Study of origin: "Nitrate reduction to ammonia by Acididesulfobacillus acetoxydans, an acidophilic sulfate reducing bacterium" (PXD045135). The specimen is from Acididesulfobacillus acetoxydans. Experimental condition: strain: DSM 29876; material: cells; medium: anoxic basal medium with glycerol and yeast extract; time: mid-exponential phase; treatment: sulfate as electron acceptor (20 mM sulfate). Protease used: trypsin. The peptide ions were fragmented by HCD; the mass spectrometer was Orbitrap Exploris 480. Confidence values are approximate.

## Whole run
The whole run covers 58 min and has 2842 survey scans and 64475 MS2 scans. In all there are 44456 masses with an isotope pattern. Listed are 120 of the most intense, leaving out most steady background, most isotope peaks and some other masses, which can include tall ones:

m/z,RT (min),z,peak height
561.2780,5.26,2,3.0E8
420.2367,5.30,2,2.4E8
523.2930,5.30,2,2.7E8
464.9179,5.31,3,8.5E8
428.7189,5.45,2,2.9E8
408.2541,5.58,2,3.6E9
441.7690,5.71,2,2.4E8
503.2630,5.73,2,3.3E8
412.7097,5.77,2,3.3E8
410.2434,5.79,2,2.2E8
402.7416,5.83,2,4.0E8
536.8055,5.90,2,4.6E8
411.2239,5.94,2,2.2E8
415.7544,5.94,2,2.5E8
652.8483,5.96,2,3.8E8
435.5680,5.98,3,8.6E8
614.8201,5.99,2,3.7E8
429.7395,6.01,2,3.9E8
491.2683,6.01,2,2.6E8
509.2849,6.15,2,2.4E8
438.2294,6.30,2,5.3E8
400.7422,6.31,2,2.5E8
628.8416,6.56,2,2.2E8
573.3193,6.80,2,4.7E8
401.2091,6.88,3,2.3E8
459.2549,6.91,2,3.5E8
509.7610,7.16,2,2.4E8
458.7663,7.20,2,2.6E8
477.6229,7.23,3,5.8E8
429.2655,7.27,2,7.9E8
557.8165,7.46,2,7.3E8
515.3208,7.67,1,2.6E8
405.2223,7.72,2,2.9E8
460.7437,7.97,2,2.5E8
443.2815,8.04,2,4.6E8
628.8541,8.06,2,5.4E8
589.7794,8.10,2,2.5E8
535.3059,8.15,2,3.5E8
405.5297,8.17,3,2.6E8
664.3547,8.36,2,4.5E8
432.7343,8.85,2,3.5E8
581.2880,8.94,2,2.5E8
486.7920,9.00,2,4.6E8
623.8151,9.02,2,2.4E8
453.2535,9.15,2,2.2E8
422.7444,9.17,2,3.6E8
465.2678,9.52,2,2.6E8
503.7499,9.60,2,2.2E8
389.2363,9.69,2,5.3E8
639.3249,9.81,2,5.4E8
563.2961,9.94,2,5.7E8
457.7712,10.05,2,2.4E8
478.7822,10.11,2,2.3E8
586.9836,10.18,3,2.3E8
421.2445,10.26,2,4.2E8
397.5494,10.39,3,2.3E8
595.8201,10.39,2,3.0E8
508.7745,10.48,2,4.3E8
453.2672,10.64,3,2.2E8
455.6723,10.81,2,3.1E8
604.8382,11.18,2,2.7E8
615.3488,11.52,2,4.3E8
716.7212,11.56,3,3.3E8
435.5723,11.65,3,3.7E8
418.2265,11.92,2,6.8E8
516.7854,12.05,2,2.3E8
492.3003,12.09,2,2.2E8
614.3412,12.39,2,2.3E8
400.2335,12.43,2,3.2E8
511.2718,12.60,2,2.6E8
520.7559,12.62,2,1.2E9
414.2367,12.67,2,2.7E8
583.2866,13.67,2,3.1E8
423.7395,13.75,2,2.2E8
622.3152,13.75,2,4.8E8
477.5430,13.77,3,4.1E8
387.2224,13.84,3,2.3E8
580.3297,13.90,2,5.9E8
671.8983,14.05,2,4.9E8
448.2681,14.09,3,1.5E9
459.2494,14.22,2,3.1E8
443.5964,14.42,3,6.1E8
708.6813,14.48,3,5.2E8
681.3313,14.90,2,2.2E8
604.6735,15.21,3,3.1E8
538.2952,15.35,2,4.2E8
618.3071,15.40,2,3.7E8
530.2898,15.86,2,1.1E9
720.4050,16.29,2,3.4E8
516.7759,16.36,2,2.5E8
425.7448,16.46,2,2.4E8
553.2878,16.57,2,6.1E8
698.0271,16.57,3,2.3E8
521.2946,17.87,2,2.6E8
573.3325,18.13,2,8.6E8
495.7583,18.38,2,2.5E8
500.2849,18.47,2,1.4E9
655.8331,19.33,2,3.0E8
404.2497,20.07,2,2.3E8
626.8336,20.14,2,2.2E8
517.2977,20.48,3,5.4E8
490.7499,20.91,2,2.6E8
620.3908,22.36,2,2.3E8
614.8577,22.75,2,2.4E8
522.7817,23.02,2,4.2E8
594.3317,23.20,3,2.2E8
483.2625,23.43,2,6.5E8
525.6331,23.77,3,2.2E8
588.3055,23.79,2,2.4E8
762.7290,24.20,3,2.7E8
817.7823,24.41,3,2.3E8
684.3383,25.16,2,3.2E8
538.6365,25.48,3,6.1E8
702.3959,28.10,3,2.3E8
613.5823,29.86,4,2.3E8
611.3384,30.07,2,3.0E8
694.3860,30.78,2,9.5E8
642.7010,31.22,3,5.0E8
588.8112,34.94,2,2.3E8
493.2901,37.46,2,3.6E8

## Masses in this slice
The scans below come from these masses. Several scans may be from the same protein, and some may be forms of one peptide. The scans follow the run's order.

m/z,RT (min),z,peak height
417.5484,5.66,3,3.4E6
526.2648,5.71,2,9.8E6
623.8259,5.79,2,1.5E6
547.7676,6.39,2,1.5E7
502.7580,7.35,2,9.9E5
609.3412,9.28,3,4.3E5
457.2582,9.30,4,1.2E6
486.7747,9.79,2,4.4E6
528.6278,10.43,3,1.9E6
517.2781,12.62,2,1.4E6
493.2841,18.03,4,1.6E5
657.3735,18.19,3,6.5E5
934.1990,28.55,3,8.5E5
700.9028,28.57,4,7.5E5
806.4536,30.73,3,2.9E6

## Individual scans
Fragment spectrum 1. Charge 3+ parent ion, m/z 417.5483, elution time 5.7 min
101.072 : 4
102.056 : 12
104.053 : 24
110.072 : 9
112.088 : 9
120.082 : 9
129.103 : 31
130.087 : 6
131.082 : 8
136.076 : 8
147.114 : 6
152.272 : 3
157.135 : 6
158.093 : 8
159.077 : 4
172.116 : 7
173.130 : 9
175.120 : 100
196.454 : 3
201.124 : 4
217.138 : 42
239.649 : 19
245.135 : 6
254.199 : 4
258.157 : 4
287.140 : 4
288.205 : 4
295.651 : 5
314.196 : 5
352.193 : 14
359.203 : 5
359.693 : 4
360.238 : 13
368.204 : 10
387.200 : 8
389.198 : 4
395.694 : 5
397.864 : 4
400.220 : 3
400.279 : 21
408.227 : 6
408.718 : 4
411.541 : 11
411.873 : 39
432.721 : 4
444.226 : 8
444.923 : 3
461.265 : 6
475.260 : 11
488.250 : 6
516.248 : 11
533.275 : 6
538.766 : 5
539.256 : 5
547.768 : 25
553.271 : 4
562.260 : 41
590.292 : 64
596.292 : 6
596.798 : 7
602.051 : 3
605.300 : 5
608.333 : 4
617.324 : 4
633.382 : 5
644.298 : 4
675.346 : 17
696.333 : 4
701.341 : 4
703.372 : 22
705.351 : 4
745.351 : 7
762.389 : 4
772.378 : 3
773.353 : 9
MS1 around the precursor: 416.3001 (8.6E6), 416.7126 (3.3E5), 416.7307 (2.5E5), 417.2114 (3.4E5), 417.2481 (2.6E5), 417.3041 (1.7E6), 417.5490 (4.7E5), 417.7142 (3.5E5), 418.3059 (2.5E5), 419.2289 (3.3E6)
Top candidate: RTEEQEFRR
Estimated confidence: confident, 99%
From: Phenylalanine--tRNA ligase beta subunit (pheT, A0A8S0WEA0)
Assignments: 175.120 y1, 411.873 p-NH3 3+, 547.768 y8 2+, 239.649 y3 2+, 102.056 E immonium, 411.541 p-H2O 3+, 516.248 b4, 368.204 y5 2+, 120.082 F immonium, 773.353 b6, 112.088 R-NH3 immonium, 387.200 b3, 158.093 y1-NH3, 745.351 a6, 461.265 y3-NH3, 488.250 a4, 538.766 b8 2+, 359.203 a3, 295.651 y4-NH3 2+, 314.196 y2-NH3, 539.256 y8-NH3 2+, 644.298 b5, 432.721 y6 2+, 258.157 b2, 359.693 y5-NH3 2+, 101.072 Q immonium

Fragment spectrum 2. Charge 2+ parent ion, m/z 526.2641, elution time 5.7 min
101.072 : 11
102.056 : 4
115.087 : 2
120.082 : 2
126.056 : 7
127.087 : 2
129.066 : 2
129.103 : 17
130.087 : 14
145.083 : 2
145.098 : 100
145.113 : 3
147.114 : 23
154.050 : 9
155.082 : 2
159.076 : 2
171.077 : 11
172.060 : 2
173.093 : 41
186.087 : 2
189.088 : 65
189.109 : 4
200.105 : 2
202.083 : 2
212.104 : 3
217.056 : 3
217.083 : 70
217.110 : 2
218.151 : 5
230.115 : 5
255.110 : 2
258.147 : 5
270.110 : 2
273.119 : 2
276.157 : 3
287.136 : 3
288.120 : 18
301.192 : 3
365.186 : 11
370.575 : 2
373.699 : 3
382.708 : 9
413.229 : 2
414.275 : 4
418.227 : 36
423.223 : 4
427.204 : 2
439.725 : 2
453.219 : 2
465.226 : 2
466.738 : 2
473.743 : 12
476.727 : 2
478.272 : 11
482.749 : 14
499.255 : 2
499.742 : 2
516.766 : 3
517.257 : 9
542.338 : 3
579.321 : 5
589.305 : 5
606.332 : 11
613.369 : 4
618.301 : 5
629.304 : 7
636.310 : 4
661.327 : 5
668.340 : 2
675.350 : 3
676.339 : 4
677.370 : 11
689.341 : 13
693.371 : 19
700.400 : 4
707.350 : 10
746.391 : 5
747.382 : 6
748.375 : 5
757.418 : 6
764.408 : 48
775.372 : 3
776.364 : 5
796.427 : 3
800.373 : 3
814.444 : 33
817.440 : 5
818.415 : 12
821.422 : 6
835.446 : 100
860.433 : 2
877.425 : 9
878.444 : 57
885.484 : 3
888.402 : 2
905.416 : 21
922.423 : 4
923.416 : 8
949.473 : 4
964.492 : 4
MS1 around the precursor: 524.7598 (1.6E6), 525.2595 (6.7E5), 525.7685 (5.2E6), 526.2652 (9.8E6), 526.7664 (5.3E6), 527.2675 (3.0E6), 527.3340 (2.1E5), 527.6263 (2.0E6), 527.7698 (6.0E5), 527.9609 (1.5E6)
Top candidate: SEAANRFEK
Estimated confidence: confident, 99%
From: Phenylalanine--tRNA ligase beta subunit (pheT, A0A8S0WEA0)
Assignments: 835.446 y7, 217.083 b2, 189.088 a2, 764.408 y6, 418.227 y7 2+, 147.114 y1, 905.416 b8, 693.371 y5, 288.120 b3, 129.103 y1-H2O, 482.749 y8 2+, 130.087 y1-NH3, 473.743 y8-H2O 2+, 818.415 y7-NH3, 382.708 y6 2+, 517.257 p-H2O 2+, 877.425 a8, 629.304 b6, 747.382 y6-NH3, 746.391 y6-H2O, 258.147 y2-H2O, 817.440 y7-H2O, 102.056 E immonium, 676.339 y5-NH3, 964.492 y8, 423.223 y3, 276.157 y2, 373.699 y6-H2O 2+, 120.082 F immonium, 186.087 int AN, 413.229 int AANR, 270.110 b3-H2O
Likely also present: TAGGSAQLM[+15.9949]AK, 2+, precursor 525.77. Ions: 173.093 b2, 218.151 y2, 230.115 b3, 287.136 b4, 365.186 y3, 478.272 y4, 606.332 y5, 677.370 y6, 821.422 y8, 878.444 y9

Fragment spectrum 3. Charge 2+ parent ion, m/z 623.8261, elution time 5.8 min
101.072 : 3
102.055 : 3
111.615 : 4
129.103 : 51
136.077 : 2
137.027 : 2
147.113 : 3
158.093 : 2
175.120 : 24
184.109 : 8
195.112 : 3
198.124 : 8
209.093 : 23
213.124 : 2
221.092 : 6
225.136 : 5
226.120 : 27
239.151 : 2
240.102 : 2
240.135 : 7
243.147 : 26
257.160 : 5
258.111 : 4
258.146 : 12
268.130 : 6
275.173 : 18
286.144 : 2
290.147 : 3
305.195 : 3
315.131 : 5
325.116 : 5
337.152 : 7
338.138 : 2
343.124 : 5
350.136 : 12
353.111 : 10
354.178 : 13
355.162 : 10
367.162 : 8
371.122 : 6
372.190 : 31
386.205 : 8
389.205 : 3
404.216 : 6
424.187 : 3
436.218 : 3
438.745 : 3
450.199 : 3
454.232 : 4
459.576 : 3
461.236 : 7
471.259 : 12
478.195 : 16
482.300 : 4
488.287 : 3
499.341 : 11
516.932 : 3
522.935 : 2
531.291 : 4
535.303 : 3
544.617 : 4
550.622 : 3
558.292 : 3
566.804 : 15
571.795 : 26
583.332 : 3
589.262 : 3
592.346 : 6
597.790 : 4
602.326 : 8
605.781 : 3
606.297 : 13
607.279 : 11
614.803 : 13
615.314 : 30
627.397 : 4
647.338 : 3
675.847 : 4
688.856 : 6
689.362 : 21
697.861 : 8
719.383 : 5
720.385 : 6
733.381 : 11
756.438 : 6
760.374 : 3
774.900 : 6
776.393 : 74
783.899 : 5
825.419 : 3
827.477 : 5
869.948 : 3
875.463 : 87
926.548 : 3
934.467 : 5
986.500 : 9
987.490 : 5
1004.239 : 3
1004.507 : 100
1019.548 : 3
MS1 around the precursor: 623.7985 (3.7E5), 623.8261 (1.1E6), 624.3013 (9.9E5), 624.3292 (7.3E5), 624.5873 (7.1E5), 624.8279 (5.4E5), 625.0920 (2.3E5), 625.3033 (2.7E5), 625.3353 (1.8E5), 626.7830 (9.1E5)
Top candidate: NKEVSSAQIDR
Estimated confidence: confident, 99%
From: Isoprenyl transferase (DEACI_1765, A0A8S0X6I5)
Assignments: 1004.507 y9, 875.463 y8, 776.393 y7, 372.190 b3, 615.314 p-NH3 2+, 226.120 b2-NH3, 243.147 b2, 175.120 y1, 689.362 y6, 566.804 y10 2+, 354.178 b3-H2O, 471.259 b4, 258.146 int KE, 355.162 b3-NH3, 986.500 y9-H2O, 386.205 y3-NH3, 602.326 y5, 240.135 int KE-H2O, 225.136 b2-H2O, 454.232 b4-NH3, 531.291 y4, 102.055 E immonium, 558.292 b5, 101.072 Q immonium, 290.147 y2, 158.093 y1-NH3

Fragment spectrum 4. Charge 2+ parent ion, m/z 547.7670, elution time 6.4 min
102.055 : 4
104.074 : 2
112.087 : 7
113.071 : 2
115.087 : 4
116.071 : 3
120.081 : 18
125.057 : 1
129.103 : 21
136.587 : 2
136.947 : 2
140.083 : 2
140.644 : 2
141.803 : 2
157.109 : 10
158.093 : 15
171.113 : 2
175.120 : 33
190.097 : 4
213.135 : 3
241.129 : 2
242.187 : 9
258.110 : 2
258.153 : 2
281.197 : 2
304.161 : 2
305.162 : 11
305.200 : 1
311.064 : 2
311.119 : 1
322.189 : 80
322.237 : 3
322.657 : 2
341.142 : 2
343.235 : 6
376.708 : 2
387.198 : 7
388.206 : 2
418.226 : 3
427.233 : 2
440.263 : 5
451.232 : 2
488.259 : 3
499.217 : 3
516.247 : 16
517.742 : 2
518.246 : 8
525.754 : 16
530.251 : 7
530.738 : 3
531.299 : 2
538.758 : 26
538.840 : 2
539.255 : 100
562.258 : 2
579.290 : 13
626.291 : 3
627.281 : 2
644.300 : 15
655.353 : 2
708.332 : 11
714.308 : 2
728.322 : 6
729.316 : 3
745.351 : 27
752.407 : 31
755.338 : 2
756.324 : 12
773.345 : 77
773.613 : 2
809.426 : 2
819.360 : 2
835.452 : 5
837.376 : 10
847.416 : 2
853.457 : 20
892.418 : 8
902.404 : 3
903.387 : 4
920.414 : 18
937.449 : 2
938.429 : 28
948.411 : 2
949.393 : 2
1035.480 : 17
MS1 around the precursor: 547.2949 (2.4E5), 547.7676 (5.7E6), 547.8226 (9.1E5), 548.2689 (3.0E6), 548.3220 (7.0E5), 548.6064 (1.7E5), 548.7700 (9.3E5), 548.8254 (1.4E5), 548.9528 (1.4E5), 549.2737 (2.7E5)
Relative to scan 1, this peptide measures about 156.10 Da lighter. Recurring here: scan 1's b2, b3, b4, b5, b6 and y1.
Top candidate: RTEEQEFR
Estimated confidence: confident, 99%
From: Phenylalanine--tRNA ligase beta subunit (pheT, A0A8S0WEA0)
Assignments: 539.255 p-NH3 2+, 322.189 y2, 773.345 b6, 175.120 y1, 938.429 y7, 745.351 a6, 538.758 p-H2O 2+, 920.414 b7, 120.081 F immonium, 516.247 b4, 644.300 b5, 158.093 y1-NH3, 579.290 y4, 756.324 b6-NH3, 708.332 y5, 305.162 y2-NH3, 157.109 y1-H2O, 837.376 y6, 892.418 a7, 387.198 b3, 112.087 R-NH3 immonium, 903.387 b7-NH3, 102.055 E immonium, 626.291 b5-H2O, 902.404 b7-H2O, 499.217 b4-NH3, 322.657 b5 2+, 627.281 b5-NH3, 451.232 y3, 819.360 y6-H2O, 258.153 b2, 755.338 b6-H2O, 258.110 int EQ, 562.258 y4-NH3, 241.129 b2-NH3
Likely also present: LKTPSQPPAR, 2+, precursor 547.82. Ions: 242.187 b2, 343.235 b3, 440.263 y4, 655.353 y6, 752.407 y7, 853.457 y8

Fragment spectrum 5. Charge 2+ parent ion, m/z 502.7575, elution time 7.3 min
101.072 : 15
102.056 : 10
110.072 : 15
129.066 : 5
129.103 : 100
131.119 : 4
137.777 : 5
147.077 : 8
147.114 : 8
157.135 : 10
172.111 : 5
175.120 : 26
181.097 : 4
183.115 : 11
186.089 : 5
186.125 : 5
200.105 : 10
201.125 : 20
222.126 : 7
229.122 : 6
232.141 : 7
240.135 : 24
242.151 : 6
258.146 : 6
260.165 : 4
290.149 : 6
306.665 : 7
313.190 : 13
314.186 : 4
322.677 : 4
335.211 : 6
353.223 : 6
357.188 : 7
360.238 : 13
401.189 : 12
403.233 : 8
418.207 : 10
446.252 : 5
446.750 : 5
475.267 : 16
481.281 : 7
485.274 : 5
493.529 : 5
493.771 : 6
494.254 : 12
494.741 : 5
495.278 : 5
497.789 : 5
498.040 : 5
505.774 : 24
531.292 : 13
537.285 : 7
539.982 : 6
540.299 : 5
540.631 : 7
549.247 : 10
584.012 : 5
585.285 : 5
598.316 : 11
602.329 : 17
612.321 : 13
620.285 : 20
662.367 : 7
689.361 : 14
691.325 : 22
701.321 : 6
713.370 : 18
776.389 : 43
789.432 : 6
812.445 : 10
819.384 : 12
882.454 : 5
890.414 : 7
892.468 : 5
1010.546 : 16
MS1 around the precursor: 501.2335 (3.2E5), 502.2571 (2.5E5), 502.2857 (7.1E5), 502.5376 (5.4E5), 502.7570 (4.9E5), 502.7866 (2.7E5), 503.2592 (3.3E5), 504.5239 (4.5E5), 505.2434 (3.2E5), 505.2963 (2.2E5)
Against scan 3, the neutral mass is about 242.14 Da lighter. The peaks in common include that scan's y1, y2, y4, y5, y6 and y7. Shifted by that mass: scan 3's b4 to 229.122 (b2 here).
Top candidate: EVSSAQIDR
Estimated confidence: confident, 99%
From: Isoprenyl transferase (DEACI_1765, A0A8S0X6I5)
Assignments: 776.389 y7, 175.120 y1, 201.125 a2, 602.329 y5, 101.072 Q immonium, 689.361 y6, 531.292 y4, 102.056 a1, 403.233 y3, 290.149 y2, 229.122 b2
Likely also present: EKLQALKGQPTVTHDGRK, 4+, precursor 502.29. Ions: 147.114 y1, 258.146 b2, 360.238 y3, 475.267 y4, 612.321 y5, 713.370 y6, 812.445 y7, 1010.546 y9

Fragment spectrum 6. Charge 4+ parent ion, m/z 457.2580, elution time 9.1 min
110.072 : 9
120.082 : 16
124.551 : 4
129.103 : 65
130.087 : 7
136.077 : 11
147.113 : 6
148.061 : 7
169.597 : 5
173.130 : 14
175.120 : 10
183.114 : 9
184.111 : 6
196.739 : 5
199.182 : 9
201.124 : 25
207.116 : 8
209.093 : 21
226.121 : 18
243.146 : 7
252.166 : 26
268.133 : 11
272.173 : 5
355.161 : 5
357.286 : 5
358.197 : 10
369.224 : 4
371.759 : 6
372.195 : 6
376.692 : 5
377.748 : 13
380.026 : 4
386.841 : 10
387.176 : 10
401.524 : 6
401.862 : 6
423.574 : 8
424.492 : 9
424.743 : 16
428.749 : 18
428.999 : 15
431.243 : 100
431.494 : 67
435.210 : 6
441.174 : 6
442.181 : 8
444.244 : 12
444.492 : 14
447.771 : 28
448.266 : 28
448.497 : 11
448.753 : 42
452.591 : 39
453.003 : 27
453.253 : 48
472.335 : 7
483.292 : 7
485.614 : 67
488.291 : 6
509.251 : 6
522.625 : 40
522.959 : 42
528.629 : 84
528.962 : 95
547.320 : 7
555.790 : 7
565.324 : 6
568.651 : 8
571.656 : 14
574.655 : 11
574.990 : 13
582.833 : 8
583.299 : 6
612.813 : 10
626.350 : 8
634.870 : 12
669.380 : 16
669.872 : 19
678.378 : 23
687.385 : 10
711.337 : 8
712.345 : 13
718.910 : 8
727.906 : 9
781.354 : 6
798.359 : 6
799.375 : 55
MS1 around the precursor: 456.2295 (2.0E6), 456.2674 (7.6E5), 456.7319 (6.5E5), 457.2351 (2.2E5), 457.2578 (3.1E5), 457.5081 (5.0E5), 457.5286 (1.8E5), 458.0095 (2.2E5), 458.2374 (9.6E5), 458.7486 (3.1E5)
Against scan 3, this peptide measures about 579.37 Da heavier. Shared peaks include scan 3's b2, b3 and y1.
Top candidate: NKEVSSAQIDRGRIPR
Estimated confidence: probable, 90%
From: Isoprenyl transferase (DEACI_1765, A0A8S0X6I5)
Assignments: 528.962 y14 3+ iso1, 528.629 y14 3+, 485.614 y13 3+, 453.253 b4-H2O, 452.591 y12 3+, 453.003 p-NH3 4+, 252.166 y6 3+, 678.378 y12 2+, 669.872 y12-NH3 2+, 428.749 y15 4+, 226.121 b2-NH3, 669.380 y12-H2O 2+, 428.999 y15 4+ iso1, 377.748 y6 2+, 634.870 y11 2+, 175.120 y1, 727.906 y13 2+, 582.833 y10-NH3 2+, 423.574 y11 3+, 718.910 y13-H2O 2+, 626.350 y11-NH3 2+, 547.320 y9-NH3 2+, 483.292 y8-NH3 2+, 243.146 b2, 372.195 b3, 272.173 y2, 355.161 b3-NH3, 369.224 y6-NH3 2+

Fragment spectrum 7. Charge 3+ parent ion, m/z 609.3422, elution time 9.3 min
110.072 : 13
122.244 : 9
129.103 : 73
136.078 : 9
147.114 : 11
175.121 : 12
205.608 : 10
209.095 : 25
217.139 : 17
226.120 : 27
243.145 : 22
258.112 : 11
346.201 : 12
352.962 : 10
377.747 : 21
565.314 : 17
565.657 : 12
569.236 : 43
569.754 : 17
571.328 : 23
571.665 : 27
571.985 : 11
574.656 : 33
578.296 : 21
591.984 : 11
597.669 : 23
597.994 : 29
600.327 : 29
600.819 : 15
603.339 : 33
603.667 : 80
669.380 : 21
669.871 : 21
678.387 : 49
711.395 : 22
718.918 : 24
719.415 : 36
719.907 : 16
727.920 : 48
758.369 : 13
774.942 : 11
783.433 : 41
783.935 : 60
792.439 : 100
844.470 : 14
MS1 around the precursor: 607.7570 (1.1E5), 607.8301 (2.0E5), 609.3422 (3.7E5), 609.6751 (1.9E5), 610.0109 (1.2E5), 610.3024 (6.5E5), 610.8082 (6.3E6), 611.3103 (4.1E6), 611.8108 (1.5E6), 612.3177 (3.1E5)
Same neutral mass as scan 6, in a different charge state and at about the same time. Recurring here: scan 6's b2, y1, y6 2+, y12 2+ and y13 2+.
Top candidate: NKEVSSAQIDRGRIPR
Estimated confidence: probable, 90%
From: Isoprenyl transferase (DEACI_1765, A0A8S0X6I5)
Assignments: 792.439 y14 2+, 603.667 p-NH3 3+, 783.935 y14-NH3 2+, 678.387 y12 2+, 727.920 y13 2+, 783.433 y14-H2O 2+, 719.415 y13-NH3 2+, 603.339 p-H2O 3+, 226.120 b2-NH3, 571.665 y15 3+ iso1, 718.918 y13-H2O 2+, 571.328 y15 3+, 243.145 b2, 669.380 y12-H2O 2+, 377.747 y6 2+, 669.871 y12-NH3 2+, 175.121 y1

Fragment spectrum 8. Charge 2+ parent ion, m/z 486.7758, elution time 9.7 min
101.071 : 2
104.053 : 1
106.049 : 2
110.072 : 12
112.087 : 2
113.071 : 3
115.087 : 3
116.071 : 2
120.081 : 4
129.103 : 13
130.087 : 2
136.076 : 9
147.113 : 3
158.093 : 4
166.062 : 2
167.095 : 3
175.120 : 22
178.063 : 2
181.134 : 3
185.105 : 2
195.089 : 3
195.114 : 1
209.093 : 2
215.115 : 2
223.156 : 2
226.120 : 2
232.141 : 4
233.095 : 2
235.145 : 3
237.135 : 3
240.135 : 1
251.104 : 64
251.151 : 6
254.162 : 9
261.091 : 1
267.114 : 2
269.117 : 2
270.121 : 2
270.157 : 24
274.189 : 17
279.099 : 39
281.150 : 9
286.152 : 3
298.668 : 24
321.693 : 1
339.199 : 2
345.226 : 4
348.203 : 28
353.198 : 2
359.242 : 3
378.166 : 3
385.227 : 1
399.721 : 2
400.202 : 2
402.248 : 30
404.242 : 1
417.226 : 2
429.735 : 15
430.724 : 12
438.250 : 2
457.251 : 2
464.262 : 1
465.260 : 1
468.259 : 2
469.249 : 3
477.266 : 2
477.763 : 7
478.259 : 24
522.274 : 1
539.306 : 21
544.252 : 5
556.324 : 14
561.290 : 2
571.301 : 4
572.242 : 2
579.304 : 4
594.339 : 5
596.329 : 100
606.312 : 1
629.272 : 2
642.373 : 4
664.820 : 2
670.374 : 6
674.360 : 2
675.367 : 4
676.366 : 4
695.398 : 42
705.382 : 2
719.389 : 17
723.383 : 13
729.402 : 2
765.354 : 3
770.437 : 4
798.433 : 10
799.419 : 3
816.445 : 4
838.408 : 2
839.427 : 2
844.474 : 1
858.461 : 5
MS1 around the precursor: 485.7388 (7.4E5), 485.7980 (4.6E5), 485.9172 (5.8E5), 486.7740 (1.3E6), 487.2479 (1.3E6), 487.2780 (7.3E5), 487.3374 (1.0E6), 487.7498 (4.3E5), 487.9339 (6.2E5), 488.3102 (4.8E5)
Top candidate: PRYPGVQR
Estimated confidence: confident, 98%
From: Phenylalanine--tRNA ligase beta subunit (pheT, A0A8S0WEA0)
Assignments: 402.248 y3, 270.157 y5-NH3 2+, 478.259 p-NH3 2+, 175.120 y1, 719.389 y6, 429.735 y7-NH3 2+, 556.324 y5, 798.433 b7, 136.076 Y immonium, 254.162 b2, 477.763 p-H2O 2+, 670.374 b6, 858.461 y7-NH3, 642.373 a6, 770.437 a7, 571.301 b5, 158.093 y1-NH3, 237.135 b2-NH3, 286.152 b5 2+, 112.087 R-NH3 immonium, 101.071 Q immonium, 417.226 b3, 438.250 y7 2+, 400.202 b3-NH3, 399.721 b7 2+, 385.227 y3-NH3

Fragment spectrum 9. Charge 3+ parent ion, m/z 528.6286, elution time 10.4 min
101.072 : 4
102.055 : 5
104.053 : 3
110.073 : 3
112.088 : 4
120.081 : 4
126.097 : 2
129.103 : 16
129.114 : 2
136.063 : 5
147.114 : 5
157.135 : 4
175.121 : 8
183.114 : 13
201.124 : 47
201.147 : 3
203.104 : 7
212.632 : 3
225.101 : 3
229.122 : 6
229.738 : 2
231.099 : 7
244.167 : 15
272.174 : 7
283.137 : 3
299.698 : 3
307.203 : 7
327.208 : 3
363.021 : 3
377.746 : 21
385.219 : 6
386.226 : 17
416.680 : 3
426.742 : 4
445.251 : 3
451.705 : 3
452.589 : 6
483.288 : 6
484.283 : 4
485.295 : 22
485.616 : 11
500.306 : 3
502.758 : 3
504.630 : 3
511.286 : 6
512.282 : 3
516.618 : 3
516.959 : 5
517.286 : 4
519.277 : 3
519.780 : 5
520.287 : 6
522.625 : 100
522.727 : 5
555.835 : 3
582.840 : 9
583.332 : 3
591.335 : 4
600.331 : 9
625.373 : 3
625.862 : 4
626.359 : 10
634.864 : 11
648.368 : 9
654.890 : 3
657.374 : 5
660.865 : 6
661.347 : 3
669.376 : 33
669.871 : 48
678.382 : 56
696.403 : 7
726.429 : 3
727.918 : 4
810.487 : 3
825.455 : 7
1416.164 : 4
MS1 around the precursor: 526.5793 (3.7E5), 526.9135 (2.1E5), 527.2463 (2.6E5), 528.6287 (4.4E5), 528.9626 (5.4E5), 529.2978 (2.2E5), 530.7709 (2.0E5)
Compared with scan 6, the neutral mass is about 242.14 Da lighter. The peaks in common include scan 6's y1, y2, y6 2+, y11 2+, y12 2+, y12 3+, y13 2+ and y13 3+.
Top candidate: EVSSAQIDRGRIPR
Estimated confidence: confident, 99%
From: Isoprenyl transferase (DEACI_1765, A0A8S0X6I5)
Assignments: 522.625 p-H2O 3+, 678.382 y12 2+, 669.871 y12-NH3 2+, 201.124 a2, 669.376 y12-H2O 2+, 377.746 y6 2+, 485.616 y13 3+, 634.864 y11 2+, 626.359 y11-NH3 2+, 582.840 y10-NH3 2+, 175.121 y1, 272.174 y2, 229.122 b2, 452.589 y12 3+, 483.288 y8-NH3 2+, 102.055 a1, 101.072 Q immonium, 727.918 y13 2+, 426.742 y7-NH3 2+, 112.088 R-NH3 immonium, 625.862 y11-H2O 2+, 299.698 y5 2+, 555.835 y9 2+, 129.114 R immonium

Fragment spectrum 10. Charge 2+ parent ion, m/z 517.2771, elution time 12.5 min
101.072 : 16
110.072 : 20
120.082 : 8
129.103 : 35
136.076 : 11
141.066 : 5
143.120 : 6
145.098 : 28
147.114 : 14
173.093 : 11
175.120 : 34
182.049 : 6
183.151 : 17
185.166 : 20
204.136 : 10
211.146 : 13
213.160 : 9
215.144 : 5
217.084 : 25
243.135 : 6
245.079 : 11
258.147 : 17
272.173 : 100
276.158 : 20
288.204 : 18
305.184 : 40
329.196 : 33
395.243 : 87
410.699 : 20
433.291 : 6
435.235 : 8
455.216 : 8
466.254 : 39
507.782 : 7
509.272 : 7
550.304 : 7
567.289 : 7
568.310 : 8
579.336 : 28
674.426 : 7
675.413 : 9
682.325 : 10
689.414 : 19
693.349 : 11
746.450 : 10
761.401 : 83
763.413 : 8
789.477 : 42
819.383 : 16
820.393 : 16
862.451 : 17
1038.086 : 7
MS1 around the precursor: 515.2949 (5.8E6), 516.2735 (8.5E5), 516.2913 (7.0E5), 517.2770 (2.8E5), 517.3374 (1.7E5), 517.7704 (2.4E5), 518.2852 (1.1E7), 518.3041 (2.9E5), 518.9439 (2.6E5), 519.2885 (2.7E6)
Top candidate: DEPLLHPGR
Estimated confidence: confident, 99%
From: Phenylalanine--tRNA ligase beta subunit (pheT, A0A8S0WEA0)
Assignments: 395.243 y7 2+, 789.477 y7, 466.254 y4, 175.120 y1, 329.196 y3, 579.336 y5, 217.084 a2, 110.072 H immonium, 245.079 b2, 455.216 b4

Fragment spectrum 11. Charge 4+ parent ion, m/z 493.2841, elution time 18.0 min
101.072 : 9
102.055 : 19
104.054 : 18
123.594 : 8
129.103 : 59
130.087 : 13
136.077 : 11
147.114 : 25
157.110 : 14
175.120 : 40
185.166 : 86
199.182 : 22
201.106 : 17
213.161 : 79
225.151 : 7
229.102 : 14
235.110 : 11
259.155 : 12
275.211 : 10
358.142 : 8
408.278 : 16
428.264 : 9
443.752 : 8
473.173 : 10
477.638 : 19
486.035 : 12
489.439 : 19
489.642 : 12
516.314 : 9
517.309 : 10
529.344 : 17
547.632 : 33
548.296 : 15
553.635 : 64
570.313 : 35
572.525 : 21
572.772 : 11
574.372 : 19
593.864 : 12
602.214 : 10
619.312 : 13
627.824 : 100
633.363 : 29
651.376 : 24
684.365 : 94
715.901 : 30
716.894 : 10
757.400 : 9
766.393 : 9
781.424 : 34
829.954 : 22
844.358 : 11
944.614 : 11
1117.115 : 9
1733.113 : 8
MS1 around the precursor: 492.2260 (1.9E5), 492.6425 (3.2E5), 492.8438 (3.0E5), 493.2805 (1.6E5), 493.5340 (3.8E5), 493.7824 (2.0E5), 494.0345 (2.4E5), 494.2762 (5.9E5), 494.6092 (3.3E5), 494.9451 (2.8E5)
Top candidate: VLVPMEDEIEIKNGKKK
Estimated confidence: confident, 99%
From: Transcription termination/antitermination protein NusG (nusG, A0A8S0W1Y4)
Assignments: 185.166 a2, 213.161 b2, 553.635 y14 3+, 129.103 y1-H2O, 781.424 y13 2+, 715.901 y12 2+, 147.114 y1, 651.376 y11 2+, 829.954 y14 2+, 574.372 y5, 102.055 E immonium, 104.054 M immonium, 529.344 y9 2+, 408.278 y7 2+, 130.087 y1-NH3, 593.864 y10 2+, 275.211 y2, 602.214 int PMEDE, 473.173 int PMED, 428.264 int KNGK, 766.393 b7-H2O

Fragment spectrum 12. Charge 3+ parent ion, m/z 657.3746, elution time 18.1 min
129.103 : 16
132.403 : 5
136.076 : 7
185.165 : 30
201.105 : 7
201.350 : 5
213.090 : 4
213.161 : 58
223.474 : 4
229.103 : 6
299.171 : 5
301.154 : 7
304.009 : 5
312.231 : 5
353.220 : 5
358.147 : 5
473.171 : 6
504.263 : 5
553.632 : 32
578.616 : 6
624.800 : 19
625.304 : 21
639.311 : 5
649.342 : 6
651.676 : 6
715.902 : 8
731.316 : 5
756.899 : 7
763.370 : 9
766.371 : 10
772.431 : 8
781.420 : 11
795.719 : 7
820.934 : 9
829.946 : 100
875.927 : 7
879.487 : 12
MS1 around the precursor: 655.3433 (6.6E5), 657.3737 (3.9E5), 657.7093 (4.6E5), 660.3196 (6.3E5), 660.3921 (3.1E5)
Same neutral mass as scan 11, at another charge and at about the same time. Shared peaks include scan 11's b2, y12 2+, y13 2+, y14 2+ and y14 3+.
Top candidate: VLVPMEDEIEIKNGKKK
Estimated confidence: probable, 90%
From: Transcription termination/antitermination protein NusG (nusG, A0A8S0W1Y4)
Assignments: 829.946 y14 2+, 213.161 b2, 553.632 y14 3+, 185.165 a2, 129.103 y1-H2O, 879.487 y15 2+, 781.420 y13 2+, 820.934 y14-H2O 2+, 715.902 y12 2+, 201.105 int PM-CO, 473.171 int PMED, 229.103 int PM, 312.231 b3, 358.147 int PME

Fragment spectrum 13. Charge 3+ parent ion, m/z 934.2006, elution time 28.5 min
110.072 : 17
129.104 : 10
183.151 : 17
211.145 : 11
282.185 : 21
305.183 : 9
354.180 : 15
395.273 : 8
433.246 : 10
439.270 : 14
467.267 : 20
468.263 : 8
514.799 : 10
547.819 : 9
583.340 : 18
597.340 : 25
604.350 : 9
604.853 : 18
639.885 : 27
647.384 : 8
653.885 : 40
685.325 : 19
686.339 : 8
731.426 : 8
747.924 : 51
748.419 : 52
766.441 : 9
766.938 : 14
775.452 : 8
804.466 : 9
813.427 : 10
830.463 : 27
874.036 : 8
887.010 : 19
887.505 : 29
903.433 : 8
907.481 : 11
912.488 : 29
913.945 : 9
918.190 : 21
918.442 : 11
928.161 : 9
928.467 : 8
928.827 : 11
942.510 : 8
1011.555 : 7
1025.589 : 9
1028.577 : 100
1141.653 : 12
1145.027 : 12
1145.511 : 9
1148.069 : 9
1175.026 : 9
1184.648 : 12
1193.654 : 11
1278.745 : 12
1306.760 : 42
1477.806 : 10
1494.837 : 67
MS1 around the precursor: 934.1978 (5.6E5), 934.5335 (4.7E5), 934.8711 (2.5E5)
Top candidate: NLREGDKVPLALPGAQLPNGLTIQASK
Estimated confidence: probable, 90%
From: Phenylalanine--tRNA ligase beta subunit (pheT, A0A8S0WEA0)
Assignments: 1028.577 y10, 1494.837 y15, 748.419 y15 2+ iso1, 747.924 y15 2+, 1306.760 b12, 653.885 b12 2+, 887.505 y18-H2O 2+, 912.488 b8, 830.463 b16 2+, 597.340 b11 2+, 282.185 int PLA, 467.267 int PGAQL, 887.010 b17 2+, 685.325 b6, 183.151 int PL-CO, 354.180 int PGAQ, 766.938 b15 2+ iso1, 1278.745 y25-NH3 2+, 1184.648 b23 2+, 1141.653 y11, 211.145 int PL, 1193.654 b11, 129.104 y1-H2O, 813.427 b7, 514.799 y10 2+, 1477.806 y15-NH3, 433.246 y4, 766.441 b15 2+, 804.466 y16 2+, 305.183 y3, 647.384 y6, 1011.555 y10-NH3

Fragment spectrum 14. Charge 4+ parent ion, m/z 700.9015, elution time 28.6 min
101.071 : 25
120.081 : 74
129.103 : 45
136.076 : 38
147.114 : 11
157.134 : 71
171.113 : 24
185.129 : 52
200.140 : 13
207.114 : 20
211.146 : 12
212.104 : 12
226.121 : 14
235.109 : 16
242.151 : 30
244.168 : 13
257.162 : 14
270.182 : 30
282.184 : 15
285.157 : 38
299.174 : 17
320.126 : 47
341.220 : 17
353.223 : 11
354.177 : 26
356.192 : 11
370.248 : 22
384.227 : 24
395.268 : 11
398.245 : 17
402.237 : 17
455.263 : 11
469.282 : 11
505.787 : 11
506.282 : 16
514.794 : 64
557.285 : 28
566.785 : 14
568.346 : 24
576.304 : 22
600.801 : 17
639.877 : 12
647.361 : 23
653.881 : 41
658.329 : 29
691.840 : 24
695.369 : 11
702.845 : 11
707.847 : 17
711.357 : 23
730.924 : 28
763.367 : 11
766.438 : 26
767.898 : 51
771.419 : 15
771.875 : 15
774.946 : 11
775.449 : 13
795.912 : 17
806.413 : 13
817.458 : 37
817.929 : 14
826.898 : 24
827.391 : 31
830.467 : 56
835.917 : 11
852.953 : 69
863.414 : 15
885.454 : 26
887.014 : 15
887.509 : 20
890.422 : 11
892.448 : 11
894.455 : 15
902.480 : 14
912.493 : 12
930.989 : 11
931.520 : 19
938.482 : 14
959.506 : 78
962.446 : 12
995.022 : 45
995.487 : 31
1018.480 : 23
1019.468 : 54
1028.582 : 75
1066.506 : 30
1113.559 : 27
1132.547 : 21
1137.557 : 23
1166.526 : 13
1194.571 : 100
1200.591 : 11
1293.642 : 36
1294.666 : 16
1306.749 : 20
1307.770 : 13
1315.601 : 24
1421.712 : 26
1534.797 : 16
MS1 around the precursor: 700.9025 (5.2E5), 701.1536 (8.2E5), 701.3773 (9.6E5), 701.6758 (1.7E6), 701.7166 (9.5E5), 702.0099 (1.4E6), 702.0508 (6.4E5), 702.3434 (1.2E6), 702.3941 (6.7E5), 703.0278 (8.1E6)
Same neutral mass as scan 13, at another charge and at about the same time. Recurring here: scan 13's b8, b12, b12 2+, b15 2+, b16 2+, b17 2+, y10 and y10 2+.
Top candidate: NLREGDKVPLALPGAQLPNGLTIQASK
Estimated confidence: probable, 90%
From: Phenylalanine--tRNA ligase beta subunit (pheT, A0A8S0WEA0)
Assignments: 1028.582 y10, 514.794 y10 2+, 830.467 b16 2+, 129.103 y1-H2O, 653.881 b12 2+, 730.924 b14 2+, 766.438 b15 2+, 101.071 Q immonium, 887.509 y18-H2O 2+, 1306.749 b12, 931.520 y9, 506.282 y10-NH3 2+, 887.014 b17 2+, 200.140 a2, 912.493 b8, 147.114 y1, 505.787 y10-H2O 2+
Likely also present: LAGGVAVIQVGAATETEMKEK, 3+, precursor 701.38. Ions: 185.129 b2, 242.151 b3, 299.174 b4, 398.245 b5, 469.282 b6, 568.346 b7, 1137.557 y10, 1194.571 y11, 1293.642 y12, 1421.712 y13, 1534.797 y14

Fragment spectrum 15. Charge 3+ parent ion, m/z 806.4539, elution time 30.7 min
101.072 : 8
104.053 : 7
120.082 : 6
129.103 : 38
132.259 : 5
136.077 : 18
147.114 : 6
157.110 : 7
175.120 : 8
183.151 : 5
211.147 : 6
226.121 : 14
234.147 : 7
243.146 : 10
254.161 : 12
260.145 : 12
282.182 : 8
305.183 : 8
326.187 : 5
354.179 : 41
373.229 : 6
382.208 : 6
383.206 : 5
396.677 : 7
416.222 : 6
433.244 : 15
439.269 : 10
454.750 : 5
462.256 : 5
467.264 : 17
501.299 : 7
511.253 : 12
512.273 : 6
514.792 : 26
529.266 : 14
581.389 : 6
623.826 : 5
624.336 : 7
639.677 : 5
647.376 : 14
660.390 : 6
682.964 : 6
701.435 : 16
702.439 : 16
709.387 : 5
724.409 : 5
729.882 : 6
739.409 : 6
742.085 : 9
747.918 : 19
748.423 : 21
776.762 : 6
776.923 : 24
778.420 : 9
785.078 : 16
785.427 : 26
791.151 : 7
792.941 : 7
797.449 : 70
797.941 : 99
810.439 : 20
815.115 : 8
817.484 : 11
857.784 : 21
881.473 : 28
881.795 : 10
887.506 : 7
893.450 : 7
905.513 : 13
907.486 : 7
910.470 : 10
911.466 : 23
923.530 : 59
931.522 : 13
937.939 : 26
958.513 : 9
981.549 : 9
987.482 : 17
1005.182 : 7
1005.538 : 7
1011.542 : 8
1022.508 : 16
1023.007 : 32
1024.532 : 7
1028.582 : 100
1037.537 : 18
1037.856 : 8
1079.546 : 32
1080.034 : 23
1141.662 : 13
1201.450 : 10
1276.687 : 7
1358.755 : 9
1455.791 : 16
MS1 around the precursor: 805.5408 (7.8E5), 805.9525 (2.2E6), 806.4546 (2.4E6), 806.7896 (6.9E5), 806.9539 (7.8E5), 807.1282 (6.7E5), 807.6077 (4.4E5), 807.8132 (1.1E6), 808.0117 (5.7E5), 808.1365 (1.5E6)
Compared with scan 14, this peptide measures about 383.24 Da lighter. Shared peaks include that scan's y1, y9, y10 and y10 2+. Moved by the same mass: that scan's b8 to 529.266 (b5 here), b12 to 923.530 (b9 here).
Top candidate: EGDKVPLALPGAQLPNGLTIQASK
Estimated confidence: confident, 99%
From: Phenylalanine--tRNA ligase beta subunit (pheT, A0A8S0WEA0)
Assignments: 1028.582 y10, 923.530 b9, 354.179 int PGAQ, 129.103 y1-H2O, 514.792 y10 2+, 748.423 y15 2+ iso1, 810.439 b8, 747.918 y15 2+, 467.264 int PGAQL, 433.244 y4, 529.266 b5, 647.376 y6, 226.121 int PGA, 905.513 b9-H2O, 931.522 y9, 1141.662 y11, 511.253 b5-H2O, 817.484 y8, 101.072 Q immonium, 305.183 y3, 1011.542 y10-NH3, 282.182 int PLA, 1276.687 b13, 234.147 y2, 887.506 y18-H2O 2+, 416.222 y4-NH3, 739.409 b7, 382.208 int LPNG, 147.114 y1

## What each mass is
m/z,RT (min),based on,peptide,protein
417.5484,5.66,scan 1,RTEEQEFRR,pheT
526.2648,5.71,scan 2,SEAANRFEK,pheT
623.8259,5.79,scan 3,NKEVSSAQIDR,Isoprenyl transferase (A0A8S0X6I5)
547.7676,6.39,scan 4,RTEEQEFR,pheT
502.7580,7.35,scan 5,EVSSAQIDR,Isoprenyl transferase (A0A8S0X6I5)
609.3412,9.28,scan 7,NKEVSSAQIDRGRIPR,Isoprenyl transferase (A0A8S0X6I5)
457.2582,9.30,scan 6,NKEVSSAQIDRGRIPR,Isoprenyl transferase (A0A8S0X6I5)
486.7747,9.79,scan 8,PRYPGVQR,pheT
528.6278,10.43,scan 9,EVSSAQIDRGRIPR,Isoprenyl transferase (A0A8S0X6I5)
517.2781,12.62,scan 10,DEPLLHPGR,pheT
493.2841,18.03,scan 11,VLVPMEDEIEIKNGKKK,nusG
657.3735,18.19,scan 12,VLVPMEDEIEIKNGKKK,nusG
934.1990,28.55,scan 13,NLREGDKVPLALPGAQLPNGLTIQASK,pheT
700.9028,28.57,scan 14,NLREGDKVPLALPGAQLPNGLTIQASK,pheT
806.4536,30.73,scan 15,EGDKVPLALPGAQLPNGLTIQASK,pheT

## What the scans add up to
- Scans 1, 2, 4, 8, 10, 13, 14 and 15: 7 peptides of Phenylalanine--tRNA ligase beta subunit (pheT, A0A8S0WEA0). These scans cover residues 82-108, 362-370, 494-502, 647-655 and 709-716 of its 804 residues.
- Scans 3, 5, 6, 7 and 9: 4 peptides of Isoprenyl transferase (DEACI_1765, A0A8S0X6I5). These scans cover residues 9-24 of its 254 residues.